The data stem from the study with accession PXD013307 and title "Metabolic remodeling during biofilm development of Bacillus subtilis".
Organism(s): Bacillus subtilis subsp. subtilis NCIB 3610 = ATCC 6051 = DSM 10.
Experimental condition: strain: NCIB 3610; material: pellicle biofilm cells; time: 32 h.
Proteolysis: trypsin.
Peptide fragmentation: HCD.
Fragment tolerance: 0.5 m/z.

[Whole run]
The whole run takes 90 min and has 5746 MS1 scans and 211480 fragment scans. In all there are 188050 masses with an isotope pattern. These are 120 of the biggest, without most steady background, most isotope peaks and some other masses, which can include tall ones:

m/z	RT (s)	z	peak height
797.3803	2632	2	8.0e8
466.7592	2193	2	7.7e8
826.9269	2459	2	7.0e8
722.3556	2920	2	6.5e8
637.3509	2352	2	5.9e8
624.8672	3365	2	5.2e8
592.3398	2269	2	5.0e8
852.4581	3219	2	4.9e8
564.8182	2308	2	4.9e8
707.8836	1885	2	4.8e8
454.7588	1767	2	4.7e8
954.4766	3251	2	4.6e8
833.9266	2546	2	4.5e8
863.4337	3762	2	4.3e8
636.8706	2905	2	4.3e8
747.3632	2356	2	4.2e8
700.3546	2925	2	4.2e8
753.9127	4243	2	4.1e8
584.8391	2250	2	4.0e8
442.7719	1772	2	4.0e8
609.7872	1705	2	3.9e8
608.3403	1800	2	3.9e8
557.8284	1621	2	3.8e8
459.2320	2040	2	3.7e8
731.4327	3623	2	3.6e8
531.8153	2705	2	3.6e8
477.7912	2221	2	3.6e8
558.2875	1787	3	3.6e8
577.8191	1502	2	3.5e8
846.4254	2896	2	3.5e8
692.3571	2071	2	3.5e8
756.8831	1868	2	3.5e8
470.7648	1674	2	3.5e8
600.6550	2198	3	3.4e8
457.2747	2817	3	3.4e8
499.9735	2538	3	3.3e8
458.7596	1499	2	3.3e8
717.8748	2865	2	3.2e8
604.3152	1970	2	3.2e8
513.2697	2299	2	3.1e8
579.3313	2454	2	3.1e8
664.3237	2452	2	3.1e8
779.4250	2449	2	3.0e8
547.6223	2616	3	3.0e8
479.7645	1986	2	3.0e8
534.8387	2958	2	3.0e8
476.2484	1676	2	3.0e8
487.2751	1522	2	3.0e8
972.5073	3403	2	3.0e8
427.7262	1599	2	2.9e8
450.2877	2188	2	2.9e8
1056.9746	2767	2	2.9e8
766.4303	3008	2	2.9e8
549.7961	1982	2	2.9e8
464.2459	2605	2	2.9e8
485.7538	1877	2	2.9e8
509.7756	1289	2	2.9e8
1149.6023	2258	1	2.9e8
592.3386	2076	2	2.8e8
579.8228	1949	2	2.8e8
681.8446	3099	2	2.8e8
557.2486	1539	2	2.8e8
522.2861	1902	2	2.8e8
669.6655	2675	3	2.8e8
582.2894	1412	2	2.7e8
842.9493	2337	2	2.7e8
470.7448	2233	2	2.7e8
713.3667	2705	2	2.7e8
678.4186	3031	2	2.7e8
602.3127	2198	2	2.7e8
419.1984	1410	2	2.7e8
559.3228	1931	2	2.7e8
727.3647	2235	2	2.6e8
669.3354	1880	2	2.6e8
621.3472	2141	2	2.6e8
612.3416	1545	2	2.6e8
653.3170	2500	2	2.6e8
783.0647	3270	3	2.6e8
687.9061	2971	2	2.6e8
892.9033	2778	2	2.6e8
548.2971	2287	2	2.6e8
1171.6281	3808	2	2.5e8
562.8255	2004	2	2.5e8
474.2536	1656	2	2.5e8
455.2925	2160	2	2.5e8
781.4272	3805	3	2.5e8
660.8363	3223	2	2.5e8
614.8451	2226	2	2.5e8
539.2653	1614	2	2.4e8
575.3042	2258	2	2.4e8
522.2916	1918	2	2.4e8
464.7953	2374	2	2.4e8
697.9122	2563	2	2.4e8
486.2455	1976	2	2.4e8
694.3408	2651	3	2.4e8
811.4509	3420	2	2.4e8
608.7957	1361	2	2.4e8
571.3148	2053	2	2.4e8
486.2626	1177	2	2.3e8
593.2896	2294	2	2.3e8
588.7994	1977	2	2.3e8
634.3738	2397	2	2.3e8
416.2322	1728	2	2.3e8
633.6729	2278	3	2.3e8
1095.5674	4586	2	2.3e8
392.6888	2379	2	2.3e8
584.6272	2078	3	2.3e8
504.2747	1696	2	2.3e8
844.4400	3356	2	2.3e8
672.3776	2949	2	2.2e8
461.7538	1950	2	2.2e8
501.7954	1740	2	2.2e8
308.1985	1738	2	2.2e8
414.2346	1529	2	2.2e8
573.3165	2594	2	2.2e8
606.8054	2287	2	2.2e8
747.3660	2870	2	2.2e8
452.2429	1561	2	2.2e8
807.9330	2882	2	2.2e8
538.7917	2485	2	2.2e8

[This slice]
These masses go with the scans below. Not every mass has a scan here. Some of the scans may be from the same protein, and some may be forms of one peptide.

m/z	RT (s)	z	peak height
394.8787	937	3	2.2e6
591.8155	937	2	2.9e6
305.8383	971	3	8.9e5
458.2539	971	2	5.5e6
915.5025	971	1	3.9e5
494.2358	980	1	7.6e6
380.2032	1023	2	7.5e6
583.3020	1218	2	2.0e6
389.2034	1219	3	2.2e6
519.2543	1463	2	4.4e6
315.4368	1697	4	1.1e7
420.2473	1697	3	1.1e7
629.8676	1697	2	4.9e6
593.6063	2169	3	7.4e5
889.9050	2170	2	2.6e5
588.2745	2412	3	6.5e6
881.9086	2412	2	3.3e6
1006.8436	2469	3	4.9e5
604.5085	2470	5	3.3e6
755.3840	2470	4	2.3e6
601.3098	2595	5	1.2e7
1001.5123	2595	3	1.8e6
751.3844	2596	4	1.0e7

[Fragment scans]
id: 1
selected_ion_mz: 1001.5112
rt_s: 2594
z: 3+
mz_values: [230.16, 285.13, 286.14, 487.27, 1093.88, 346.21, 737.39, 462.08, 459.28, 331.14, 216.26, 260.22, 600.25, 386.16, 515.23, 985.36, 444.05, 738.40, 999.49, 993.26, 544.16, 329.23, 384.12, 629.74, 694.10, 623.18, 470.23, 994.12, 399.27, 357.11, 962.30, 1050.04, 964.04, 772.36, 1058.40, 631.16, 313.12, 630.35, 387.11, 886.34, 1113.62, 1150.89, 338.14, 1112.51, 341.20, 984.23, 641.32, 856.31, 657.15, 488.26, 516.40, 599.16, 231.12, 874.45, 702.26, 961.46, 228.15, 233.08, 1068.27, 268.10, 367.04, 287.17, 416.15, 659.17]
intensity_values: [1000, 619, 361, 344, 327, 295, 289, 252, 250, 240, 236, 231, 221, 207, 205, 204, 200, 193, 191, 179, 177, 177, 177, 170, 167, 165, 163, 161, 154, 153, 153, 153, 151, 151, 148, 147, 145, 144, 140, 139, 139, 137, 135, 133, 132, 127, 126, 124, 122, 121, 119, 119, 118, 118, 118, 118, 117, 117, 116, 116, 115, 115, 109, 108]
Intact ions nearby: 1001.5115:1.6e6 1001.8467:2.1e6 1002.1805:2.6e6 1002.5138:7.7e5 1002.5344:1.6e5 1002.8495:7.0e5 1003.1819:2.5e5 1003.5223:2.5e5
Top hit: GGDMTAGDIAEHFNISKPSISHHLNILK
Confidence: 90%
Alternatives: none
Protein: Transcriptional repressor SdpR (sdpR, O32242)
Annotated peaks:
  230.16 b3
  487.27 y4
  737.39 y6
  462.08 b5
  260.22 y2
  600.25 y5
  515.23 b6-H2O
  444.05 b5-H2O
  993.26 y17++
  694.10 y12++
  470.23 y4-NH3
  488.26 y4 isotope
  874.45 y7
  961.46 y8

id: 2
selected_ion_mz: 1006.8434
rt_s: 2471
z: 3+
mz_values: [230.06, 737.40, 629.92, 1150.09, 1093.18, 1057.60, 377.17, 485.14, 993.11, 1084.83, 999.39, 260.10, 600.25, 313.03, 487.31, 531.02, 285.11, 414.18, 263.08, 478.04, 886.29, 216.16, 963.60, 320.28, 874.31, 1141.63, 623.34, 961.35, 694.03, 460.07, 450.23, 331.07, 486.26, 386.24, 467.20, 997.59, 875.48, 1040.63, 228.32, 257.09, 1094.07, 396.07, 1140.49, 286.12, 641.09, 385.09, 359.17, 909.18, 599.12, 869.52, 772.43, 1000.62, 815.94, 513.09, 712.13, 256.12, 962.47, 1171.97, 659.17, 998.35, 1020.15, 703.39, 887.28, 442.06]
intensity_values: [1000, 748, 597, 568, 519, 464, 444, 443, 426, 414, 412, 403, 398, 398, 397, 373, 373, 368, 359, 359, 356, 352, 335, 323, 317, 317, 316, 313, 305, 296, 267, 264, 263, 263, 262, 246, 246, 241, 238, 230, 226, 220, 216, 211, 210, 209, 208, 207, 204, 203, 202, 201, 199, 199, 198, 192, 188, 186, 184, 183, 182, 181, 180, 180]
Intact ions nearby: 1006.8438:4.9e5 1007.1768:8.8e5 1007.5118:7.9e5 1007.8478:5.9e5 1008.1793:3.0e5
Relative to scan 1, this peptide measures about 16.00 Da heavier. Shared peaks include scan 1's y2, y4, y5, y6, y7, y8, y12++ and y17++. Shifted by that mass: scan 1's b5 to 478.04.
Top hit: GGDM[+15.9949]TAGDIAEHFNISKPSISHHLNILK
Confidence: 99%
Alternatives: none
Protein: Transcriptional repressor SdpR (sdpR, O32242)
Annotated peaks:
  230.06 b3
  737.40 y6
  629.92 y11++
  1150.09 y20++
  1093.18 y19++
  1057.60 y18++
  377.17 b4
  993.11 y17++
  260.10 y2
  600.25 y5
  487.31 y4
  478.04 b5
  874.31 y7
  1141.63 b22++
  961.35 y8
  694.03 y12++
  460.07 b5-H2O
  962.47 y8 isotope

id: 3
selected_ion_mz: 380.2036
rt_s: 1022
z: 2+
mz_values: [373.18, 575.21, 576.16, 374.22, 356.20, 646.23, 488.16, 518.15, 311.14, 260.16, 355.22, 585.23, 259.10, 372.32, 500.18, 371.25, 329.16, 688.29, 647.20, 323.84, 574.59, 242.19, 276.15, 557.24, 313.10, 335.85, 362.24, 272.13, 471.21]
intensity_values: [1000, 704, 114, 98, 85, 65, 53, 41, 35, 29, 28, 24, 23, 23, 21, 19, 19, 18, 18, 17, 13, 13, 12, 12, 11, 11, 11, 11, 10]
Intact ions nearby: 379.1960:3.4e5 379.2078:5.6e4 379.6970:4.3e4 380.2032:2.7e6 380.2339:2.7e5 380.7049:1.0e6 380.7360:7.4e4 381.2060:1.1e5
Top hit: AISDPTR
Confidence: 50%
Alternatives: ALSDPTR, probability 50%
I/L variants: identical fragment masses.
Protein: Transcriptional repressor SdpR (sdpR, O32242) (or a close relative)
Annotated peaks (best match):
  373.18 y3
  575.21 y5
  576.16 y5 isotope
  374.22 y3 isotope
  356.20 y3-NH3
  488.16 y4
  355.22 y3-H2O
  585.23 b6
  259.10 y2-NH3
  276.15 y2

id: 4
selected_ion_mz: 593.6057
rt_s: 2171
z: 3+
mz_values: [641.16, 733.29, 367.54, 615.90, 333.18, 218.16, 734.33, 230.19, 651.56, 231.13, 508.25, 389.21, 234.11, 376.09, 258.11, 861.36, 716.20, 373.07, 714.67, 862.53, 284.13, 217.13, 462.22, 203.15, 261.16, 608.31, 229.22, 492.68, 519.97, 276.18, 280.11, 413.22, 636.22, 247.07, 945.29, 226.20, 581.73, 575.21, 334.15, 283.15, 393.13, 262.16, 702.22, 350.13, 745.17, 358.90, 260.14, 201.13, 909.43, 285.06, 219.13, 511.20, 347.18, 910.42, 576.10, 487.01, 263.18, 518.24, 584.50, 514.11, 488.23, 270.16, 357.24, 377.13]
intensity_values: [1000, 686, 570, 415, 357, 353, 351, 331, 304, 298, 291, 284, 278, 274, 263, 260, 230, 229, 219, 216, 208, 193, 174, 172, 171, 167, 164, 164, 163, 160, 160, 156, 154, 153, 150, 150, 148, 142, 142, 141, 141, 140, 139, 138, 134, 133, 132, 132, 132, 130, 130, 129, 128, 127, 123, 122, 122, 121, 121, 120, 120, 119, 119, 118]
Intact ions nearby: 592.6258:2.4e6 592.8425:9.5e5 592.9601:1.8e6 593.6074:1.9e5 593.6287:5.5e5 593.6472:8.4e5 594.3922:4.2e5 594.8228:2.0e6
Top hit: GGDM[+15.9949]TAGDIAEHFNISK
Confidence: 99%
Alternatives: none
Protein: Transcriptional repressor SdpR (sdpR, O32242)
Annotated peaks:
  615.90 y11++
  230.19 b3
  651.56 y12++
  234.11 y2
  861.36 y16++
  217.13 y2-NH3
  608.31 y5
  347.18 y3

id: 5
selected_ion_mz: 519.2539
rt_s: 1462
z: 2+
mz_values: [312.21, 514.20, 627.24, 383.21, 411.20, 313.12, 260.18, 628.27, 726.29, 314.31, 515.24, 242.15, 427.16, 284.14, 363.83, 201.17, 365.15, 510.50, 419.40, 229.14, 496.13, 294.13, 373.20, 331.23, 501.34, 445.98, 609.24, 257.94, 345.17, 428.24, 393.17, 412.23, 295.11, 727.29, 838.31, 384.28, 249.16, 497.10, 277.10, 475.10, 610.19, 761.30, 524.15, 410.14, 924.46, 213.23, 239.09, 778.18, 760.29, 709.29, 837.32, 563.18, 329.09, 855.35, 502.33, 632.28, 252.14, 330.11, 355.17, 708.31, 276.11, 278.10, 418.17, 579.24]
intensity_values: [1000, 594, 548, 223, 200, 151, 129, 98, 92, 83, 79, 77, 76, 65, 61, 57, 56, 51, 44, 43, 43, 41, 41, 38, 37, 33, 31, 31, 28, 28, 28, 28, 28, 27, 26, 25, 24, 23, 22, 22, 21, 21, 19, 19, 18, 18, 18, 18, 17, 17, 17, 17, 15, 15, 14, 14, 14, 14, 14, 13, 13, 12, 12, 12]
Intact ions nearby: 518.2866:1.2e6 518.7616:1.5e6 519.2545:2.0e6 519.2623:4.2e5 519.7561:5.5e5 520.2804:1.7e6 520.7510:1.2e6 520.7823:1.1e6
Top hit: [-17.0265]-QAEVISDHR
Confidence: 99%
Alternatives: none
Protein: Transcriptional repressor SdpR (sdpR, O32242)
Annotated peaks:
  312.21 y2
  514.20 y4
  627.24 y5
  383.21 a4
  411.20 b4
  628.27 y5 isotope
  726.29 b7 or y6
  515.24 y4 isotope
  427.16 y3
  284.14 a3
  609.24 y5-H2O
  393.17 b4-H2O
  412.23 b4 isotope
  838.31 y7-NH3

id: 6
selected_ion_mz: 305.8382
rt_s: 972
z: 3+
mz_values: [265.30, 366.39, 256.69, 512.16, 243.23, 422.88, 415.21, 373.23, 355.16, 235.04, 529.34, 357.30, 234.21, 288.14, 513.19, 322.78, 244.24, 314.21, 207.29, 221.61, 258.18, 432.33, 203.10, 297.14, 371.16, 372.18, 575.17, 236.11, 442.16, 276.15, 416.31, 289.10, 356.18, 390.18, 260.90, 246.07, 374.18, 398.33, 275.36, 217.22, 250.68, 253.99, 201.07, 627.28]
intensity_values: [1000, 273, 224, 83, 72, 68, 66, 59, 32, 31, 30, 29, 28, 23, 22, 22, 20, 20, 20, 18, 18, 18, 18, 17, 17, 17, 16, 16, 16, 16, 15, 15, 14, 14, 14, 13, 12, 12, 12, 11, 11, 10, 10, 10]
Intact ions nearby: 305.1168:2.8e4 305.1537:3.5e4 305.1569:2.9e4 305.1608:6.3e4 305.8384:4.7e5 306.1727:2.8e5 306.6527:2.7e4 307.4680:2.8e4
Top hit: AISDPTRR
Confidence: 99%
Alternatives: none
Protein: Transcriptional repressor SdpR (sdpR, O32242)
Annotated peaks:
  265.30 y4++
  366.39 y6++
  512.16 y4-NH3
  422.88 y7++
  415.21 y3-NH3
  529.34 y4
  357.30 y6-H2O++
  513.19 y4-NH3 isotope
  322.78 y5++
  416.31 y3-NH3 isotope

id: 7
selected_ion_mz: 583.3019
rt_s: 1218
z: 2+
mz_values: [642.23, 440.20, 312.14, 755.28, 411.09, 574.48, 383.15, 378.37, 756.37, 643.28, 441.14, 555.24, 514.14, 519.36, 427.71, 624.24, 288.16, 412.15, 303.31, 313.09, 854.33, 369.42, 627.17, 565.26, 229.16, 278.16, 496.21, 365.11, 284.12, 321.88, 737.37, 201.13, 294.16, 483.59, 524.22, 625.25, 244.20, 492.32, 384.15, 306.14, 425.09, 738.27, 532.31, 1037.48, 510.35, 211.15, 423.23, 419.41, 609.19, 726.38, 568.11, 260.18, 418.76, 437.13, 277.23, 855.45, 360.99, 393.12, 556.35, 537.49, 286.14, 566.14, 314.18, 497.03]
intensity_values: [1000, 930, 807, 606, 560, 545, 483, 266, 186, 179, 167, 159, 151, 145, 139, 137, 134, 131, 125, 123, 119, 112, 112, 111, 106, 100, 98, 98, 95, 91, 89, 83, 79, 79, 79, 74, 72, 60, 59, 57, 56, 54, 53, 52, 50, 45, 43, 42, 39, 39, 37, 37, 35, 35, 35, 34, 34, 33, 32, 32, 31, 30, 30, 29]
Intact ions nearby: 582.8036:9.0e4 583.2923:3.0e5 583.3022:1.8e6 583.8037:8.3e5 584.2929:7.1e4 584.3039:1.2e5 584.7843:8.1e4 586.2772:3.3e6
Compared with scan 5, this peptide measures about 128.10 Da heavier. Shared peaks include that scan's b4. Shifted by that mass: scan 5's y2 to 440.20 (y3 here), y3 to 555.24 (y4 here), y4 to 642.23 (y5 here), y5 to 755.28 (y6 here).
Top hit: [-17.0265]-QAEVISDHRK
Confidence: 99%
Alternatives: none
Protein: Transcriptional repressor SdpR (sdpR, O32242)
Annotated peaks:
  642.23 y5
  440.20 y3
  312.14 b3
  755.28 y6
  411.09 b4
  574.48 precursor-H2O++
  383.15 a4
  378.37 y6++
  756.37 y6 isotope
  643.28 y5 isotope
  441.14 y3 isotope
  555.24 y4
  427.71 y7++
  624.24 y5-H2O
  412.15 b4 isotope
  303.31 y2
  854.33 y7
  496.21 a5
  284.12 a3
  321.88 y5++
  737.37 y6-H2O
  294.16 b3-H2O
  524.22 b5
  492.32 y8++
  1037.48 y9-NH3
  726.38 b7
  855.45 y7 isotope
  393.12 b4-H2O
  556.35 y4 isotope
  286.14 y2-NH3

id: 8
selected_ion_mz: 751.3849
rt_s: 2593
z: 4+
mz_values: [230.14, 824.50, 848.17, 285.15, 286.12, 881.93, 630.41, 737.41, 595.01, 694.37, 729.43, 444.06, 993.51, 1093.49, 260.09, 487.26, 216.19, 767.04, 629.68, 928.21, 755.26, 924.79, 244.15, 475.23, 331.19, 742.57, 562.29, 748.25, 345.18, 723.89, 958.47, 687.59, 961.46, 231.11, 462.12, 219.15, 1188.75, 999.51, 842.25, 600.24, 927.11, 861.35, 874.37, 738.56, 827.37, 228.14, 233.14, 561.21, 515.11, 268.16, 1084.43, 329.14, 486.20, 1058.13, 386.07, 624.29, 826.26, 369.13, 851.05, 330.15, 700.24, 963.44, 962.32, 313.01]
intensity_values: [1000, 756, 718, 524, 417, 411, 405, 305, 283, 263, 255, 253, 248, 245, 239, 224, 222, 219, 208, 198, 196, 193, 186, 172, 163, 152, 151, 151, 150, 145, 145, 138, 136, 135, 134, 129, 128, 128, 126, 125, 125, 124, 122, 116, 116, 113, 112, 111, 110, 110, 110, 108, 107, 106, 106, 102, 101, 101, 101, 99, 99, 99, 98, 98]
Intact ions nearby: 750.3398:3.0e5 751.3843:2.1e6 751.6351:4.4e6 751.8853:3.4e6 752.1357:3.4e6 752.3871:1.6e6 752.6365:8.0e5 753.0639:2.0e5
Same neutral mass as scan 1, in a different charge state and at about the same time. The peaks in common include that scan's b5, y2, y4, y5, y6, y7, y8 and y17++.
Top hit: GGDMTAGDIAEHFNISKPSISHHLNILK
Confidence: 99%
Alternatives: none
Protein: Transcriptional repressor SdpR (sdpR, O32242)
Annotated peaks:
  230.14 b3
  824.50 y22+++
  848.17 y23+++
  881.93 y24+++
  737.41 y6
  444.06 b5-H2O
  993.51 y17++
  1093.49 y19++
  260.09 y2
  487.26 y4
  767.04 y20+++
  924.79 y16++
  244.15 y4++
  961.46 y8
  462.12 b5
  600.24 y5
  874.37 y7
  738.56 y6 isotope
  515.11 b6-H2O
  851.05 y15++
  962.32 y8 isotope

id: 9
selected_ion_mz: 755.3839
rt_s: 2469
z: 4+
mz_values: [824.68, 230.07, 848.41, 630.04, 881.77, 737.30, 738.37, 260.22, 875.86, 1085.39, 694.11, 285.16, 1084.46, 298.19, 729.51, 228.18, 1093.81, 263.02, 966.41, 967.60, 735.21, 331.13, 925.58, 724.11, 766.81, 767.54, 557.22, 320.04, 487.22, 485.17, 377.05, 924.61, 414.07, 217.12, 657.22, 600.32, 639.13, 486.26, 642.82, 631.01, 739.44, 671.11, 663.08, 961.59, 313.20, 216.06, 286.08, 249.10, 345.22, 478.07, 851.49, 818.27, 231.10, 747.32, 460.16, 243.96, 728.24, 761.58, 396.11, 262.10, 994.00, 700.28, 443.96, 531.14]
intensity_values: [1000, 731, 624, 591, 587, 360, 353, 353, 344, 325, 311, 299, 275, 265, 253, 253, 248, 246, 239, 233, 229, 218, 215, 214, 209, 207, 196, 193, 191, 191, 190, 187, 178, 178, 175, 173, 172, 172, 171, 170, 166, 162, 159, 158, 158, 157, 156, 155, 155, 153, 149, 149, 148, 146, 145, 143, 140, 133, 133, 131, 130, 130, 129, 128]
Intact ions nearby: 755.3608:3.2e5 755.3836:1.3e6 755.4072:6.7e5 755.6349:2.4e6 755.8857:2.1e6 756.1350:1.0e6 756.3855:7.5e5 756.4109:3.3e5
The same neutral mass as scan 2, at another charge and at about the same time. Shared peaks include scan 2's b5, y2, y4, y5, y6, y8, y11++ and y12++.
Top hit: GGDM[+15.9949]TAGDIAEHFNISKPSISHHLNILK
Confidence: 99%
Alternatives: none
Protein: Transcriptional repressor SdpR (sdpR, O32242)
Annotated peaks:
  230.07 b3
  630.04 y11++
  881.77 y24+++
  737.30 y6
  260.22 y2
  694.11 y12++
  487.22 y4
  377.05 b4
  924.61 y16++
  600.32 y5
  961.59 y8
  478.07 b5
  460.16 b5-H2O
  531.14 b6-H2O

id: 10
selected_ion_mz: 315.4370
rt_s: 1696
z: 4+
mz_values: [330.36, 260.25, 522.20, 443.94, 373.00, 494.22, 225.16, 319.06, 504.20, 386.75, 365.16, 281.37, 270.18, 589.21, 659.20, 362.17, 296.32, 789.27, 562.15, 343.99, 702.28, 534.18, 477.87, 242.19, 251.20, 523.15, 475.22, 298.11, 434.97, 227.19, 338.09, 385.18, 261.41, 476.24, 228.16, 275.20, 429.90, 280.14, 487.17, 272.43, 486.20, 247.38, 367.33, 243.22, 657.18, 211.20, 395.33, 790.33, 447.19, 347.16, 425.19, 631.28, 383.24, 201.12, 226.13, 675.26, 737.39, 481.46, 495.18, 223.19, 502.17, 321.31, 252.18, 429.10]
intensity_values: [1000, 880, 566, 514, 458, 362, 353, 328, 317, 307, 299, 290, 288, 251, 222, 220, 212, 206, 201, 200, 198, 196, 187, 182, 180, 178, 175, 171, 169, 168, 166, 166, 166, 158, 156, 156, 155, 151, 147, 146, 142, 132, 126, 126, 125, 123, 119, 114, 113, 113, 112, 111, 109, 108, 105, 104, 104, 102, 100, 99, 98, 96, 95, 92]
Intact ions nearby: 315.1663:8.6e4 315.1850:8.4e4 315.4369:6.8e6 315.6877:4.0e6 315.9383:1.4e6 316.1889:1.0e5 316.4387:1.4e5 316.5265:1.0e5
Against scan 8, this peptide measures about 1743.79 Da lighter. Recurring here: scan 8's y2, y4 and y6.
Top hit: PSISHHLNILK
Confidence: 99%
Alternatives: none
Protein: Transcriptional repressor SdpR (sdpR, O32242)
Annotated peaks:
  330.36 b6++
  260.25 y2
  522.20 b5
  443.94 b8++
  373.00 y3
  386.75 b7++
  270.18 a3
  659.20 b6
  523.15 b5 isotope
  298.11 b3
  385.18 b4
  487.17 y4
  737.39 y6
  481.46 y8++

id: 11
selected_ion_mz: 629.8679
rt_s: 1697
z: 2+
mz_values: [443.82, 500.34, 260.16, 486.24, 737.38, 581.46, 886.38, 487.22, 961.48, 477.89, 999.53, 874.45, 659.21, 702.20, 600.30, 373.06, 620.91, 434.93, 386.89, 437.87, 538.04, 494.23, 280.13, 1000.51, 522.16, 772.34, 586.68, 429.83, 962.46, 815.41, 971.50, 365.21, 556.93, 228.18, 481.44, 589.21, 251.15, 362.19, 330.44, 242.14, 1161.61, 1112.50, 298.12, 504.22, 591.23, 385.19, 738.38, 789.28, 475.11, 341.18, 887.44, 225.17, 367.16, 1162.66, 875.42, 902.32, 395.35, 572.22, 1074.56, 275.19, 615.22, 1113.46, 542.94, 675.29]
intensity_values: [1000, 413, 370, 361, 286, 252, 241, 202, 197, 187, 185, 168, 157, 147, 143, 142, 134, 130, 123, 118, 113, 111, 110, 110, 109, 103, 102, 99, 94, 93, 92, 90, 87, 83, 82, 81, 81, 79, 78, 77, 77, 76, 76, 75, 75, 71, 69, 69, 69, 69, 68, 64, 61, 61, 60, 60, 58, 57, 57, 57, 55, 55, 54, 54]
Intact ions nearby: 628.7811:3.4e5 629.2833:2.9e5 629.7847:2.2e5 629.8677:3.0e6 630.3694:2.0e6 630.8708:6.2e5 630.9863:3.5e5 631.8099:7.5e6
Same neutral mass as scan 10, at another charge and at about the same time. Shared peaks include scan 10's b5, b6, b8++, y2, y3, y4, y6 and y8++.
Top hit: PSISHHLNILK
Confidence: 99%
Alternatives: none
Protein: Transcriptional repressor SdpR (sdpR, O32242)
Annotated peaks:
  443.82 b8++
  500.34 b9++
  260.16 y2
  737.38 y6
  581.46 y10++
  886.38 b8
  487.22 y4
  961.48 y8
  999.53 b9
  874.45 y7
  659.21 b6
  600.30 y5
  373.06 y3
  620.91 precursor-H2O++
  437.87 y7++
  494.23 a5
  280.13 b3-H2O
  1000.51 b9 isotope
  522.16 b5
  772.34 b7
  962.46 y8 isotope
  971.50 a9
  556.93 b10++
  481.44 y8++
  242.14 y2-H2O
  1161.61 y10
  1112.50 b10
  298.12 b3
  504.22 b5-H2O
  385.19 b4
  738.38 y6 isotope
  887.44 b8 isotope
  367.16 b4-H2O
  1162.66 y10 isotope
  875.42 y7 isotope
  572.22 y10-H2O++
  1074.56 y9
  1113.46 b10 isotope

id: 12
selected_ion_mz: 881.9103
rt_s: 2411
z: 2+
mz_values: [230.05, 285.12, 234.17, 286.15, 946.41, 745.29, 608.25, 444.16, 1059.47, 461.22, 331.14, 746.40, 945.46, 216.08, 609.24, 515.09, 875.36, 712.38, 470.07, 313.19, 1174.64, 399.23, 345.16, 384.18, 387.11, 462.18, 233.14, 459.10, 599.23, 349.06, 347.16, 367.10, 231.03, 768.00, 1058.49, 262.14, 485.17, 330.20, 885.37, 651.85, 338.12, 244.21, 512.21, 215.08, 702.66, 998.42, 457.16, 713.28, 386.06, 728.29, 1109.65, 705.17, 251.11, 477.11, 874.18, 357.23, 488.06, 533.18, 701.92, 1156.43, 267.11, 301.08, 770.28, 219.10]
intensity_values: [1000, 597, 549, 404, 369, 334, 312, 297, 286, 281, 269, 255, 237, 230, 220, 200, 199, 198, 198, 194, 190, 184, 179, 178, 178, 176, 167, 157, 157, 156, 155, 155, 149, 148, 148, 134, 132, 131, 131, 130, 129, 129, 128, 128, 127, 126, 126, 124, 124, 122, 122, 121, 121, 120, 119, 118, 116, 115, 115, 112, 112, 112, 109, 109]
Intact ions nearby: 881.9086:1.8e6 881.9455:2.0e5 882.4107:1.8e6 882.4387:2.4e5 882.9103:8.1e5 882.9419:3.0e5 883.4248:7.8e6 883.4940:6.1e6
Against scan 4, this peptide measures about 15.99 Da lighter. Recurring here: that scan's b3, y2, y3 and y5.
Top hit: GGDMTAGDIAEHFNISK
Confidence: 99%
Alternatives: none
Protein: Transcriptional repressor SdpR (sdpR, O32242)
Annotated peaks:
  230.05 b3
  234.17 y2
  745.29 y6
  608.25 y5
  444.16 b5-H2O or y4-NH3
  461.22 y4
  945.46 y8
  216.08 y2-H2O
  515.09 b6-H2O
  462.18 b5
  347.16 y3
  1058.49 y9
  330.20 y3-NH3
  728.29 y6-NH3
  705.17 b8
  533.18 b6
  701.92 y13++

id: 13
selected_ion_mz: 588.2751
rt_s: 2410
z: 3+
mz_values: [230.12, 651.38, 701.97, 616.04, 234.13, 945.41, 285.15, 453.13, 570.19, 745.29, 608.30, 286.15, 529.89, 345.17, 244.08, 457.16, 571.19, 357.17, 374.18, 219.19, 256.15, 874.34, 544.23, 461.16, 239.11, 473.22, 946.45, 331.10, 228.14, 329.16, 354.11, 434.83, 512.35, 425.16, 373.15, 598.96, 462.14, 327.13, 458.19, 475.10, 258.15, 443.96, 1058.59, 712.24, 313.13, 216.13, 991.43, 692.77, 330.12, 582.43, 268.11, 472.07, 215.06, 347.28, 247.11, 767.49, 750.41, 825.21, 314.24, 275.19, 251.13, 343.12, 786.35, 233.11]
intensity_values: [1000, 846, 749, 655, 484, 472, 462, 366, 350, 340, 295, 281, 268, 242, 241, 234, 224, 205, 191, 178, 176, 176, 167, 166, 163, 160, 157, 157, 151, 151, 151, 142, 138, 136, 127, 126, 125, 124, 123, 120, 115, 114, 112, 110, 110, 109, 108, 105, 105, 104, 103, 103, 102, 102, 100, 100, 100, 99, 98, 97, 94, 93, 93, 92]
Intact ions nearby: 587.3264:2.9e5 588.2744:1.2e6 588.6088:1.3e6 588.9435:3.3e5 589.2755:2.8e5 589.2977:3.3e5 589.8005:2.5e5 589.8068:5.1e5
Same neutral mass as scan 12, at another charge and at about the same time. Shared peaks include that scan's y2, y3, y4, y5, y6, y8, y9 and y13++.
Top hit: GGDMTAGDIAEHFNISK
Confidence: 99%
Alternatives: none
Protein: Transcriptional repressor SdpR (sdpR, O32242)
Annotated peaks:
  230.12 b3
  651.38 y12++
  701.97 y13++
  616.04 y11++
  234.13 y2
  945.41 y8
  745.29 y6
  608.30 y5
  529.89 y9++
  874.34 y7
  461.16 y4
  473.22 y8++
  946.45 y8 isotope
  329.16 y3-H2O
  373.15 y6++
  1058.59 y9
  582.43 precursor-H2O+++
  347.28 y3
  767.49 y14++

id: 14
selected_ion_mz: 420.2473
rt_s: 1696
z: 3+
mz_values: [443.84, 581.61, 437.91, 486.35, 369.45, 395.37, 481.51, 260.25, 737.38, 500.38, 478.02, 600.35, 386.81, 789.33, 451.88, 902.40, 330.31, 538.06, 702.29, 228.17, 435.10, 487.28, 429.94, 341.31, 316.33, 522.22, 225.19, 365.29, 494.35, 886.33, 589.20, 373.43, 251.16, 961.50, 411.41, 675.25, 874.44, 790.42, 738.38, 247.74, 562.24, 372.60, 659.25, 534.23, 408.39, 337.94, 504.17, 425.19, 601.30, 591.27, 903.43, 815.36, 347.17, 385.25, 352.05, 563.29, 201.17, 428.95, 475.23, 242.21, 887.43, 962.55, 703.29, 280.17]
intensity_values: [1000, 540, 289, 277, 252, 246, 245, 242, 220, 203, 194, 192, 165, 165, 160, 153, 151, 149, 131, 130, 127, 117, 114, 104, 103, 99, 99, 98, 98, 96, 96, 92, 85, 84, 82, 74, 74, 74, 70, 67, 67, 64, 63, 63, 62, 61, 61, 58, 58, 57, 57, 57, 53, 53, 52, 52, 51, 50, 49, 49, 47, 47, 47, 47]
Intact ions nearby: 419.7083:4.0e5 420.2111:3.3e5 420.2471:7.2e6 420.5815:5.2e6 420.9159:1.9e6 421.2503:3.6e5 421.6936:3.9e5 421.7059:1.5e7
The same neutral mass as scan 10, at another charge and at about the same time. Recurring here: that scan's b6, b6++, b7++, b8++, y2, y3, y6 and y8++.
Top hit: PSISHHLNILK
Confidence: 99%
Alternatives: none
Protein: Transcriptional repressor SdpR (sdpR, O32242)
Annotated peaks:
  443.84 b8++
  581.61 y10++
  437.91 y7++
  369.45 y6++
  481.51 y8++
  260.25 y2
  737.38 y6
  500.38 b9++
  600.35 y5
  386.81 b7++
  330.31 b6++
  538.06 y9++
  522.22 b5
  886.33 b8
  373.43 y3
  961.50 y8
  874.44 y7
  738.38 y6 isotope
  659.25 b6
  504.17 b5-H2O
  601.30 y5 isotope
  385.25 b4
  242.21 y2-H2O
  887.43 b8 isotope
  962.55 y8 isotope
  280.17 b3-H2O

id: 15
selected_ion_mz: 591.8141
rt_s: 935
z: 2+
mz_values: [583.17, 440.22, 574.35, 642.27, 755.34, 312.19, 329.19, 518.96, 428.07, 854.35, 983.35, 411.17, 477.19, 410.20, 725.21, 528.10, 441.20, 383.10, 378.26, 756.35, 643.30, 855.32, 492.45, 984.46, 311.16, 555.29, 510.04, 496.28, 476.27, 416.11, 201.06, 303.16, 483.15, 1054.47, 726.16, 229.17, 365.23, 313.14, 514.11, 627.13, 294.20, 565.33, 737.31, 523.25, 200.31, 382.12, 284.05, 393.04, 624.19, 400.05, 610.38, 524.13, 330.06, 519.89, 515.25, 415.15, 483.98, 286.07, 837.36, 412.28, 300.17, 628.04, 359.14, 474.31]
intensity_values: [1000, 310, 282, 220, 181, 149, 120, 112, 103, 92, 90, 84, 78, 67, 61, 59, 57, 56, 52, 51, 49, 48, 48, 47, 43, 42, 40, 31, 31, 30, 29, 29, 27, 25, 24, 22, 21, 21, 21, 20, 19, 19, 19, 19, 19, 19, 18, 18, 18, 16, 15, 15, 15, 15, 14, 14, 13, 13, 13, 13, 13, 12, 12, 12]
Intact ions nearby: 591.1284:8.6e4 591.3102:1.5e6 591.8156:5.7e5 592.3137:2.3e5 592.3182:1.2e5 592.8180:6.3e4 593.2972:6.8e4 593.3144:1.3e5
Relative to scan 7, the neutral mass is about 17.02 Da heavier. Recurring here: scan 7's y2, y3, y4, y5, y6, y6++, y7 and y8++. Shifted by that mass: scan 7's b3 to 329.19, b4 to 428.07.
Top hit: QAEVISDHRK
Confidence: 99%
Alternatives: none
Protein: Transcriptional repressor SdpR (sdpR, O32242)
Annotated peaks:
  583.17 precursor-H2O++
  440.22 y3
  642.27 y5
  755.34 y6
  312.19 b3-NH3
  329.19 b3
  518.96 b9++ or y9-H2O++
  428.07 b4
  854.35 y7
  983.35 y8
  411.17 b4-NH3
  410.20 b4-H2O
  725.21 b7-H2O
  441.20 y3 isotope
  378.26 y6++
  756.35 y6 isotope
  643.30 y5 isotope
  855.32 y7 isotope
  492.45 y8++
  984.46 y8 isotope
  311.16 b3-H2O
  555.29 y4
  303.16 y2
  1054.47 y9
  412.28 b4-NH3 isotope

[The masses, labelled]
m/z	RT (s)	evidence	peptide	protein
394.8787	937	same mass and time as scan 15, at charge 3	QAEVISDHRK	sdpR
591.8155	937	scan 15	QAEVISDHRK	sdpR
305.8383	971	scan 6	AISDPTRR	sdpR
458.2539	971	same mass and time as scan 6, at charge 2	AISDPTRR	sdpR
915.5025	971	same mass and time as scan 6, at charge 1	AISDPTRR	sdpR
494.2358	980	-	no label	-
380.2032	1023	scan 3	AISDPTR (I or L uncertain)	sdpR (or a close relative)
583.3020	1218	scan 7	[-17.0265]-QAEVISDHRK	sdpR
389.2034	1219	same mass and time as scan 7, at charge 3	[-17.0265]-QAEVISDHRK	sdpR
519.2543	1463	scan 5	[-17.0265]-QAEVISDHR	sdpR
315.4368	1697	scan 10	PSISHHLNILK	sdpR
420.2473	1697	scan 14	PSISHHLNILK	sdpR
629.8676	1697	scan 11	PSISHHLNILK	sdpR
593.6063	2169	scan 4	GGDM[+15.9949]TAGDIAEHFNISK	sdpR
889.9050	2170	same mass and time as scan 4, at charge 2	GGDM[+15.9949]TAGDIAEHFNISK	sdpR
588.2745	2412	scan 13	GGDMTAGDIAEHFNISK	sdpR
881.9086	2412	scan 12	GGDMTAGDIAEHFNISK	sdpR
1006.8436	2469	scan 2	GGDM[+15.9949]TAGDIAEHFNISKPSISHHLNILK	sdpR
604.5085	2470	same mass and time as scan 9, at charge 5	GGDM[+15.9949]TAGDIAEHFNISKPSISHHLNILK	sdpR
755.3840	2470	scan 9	GGDM[+15.9949]TAGDIAEHFNISKPSISHHLNILK	sdpR
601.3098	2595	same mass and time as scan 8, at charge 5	GGDMTAGDIAEHFNISKPSISHHLNILK	sdpR
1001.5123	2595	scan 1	GGDMTAGDIAEHFNISKPSISHHLNILK	sdpR
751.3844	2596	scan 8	GGDMTAGDIAEHFNISKPSISHHLNILK	sdpR

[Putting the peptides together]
- Scans 1, 2, 3, 4, 5, 6, 7, 8, 9, 10, 11, 12, 13, 14 and 15: 7 peptides of Transcriptional repressor SdpR (sdpR, O32242). These scans cover residues 7-14 and 22-59 of its 90 residues. 1 of the peptides could also come from a close relative.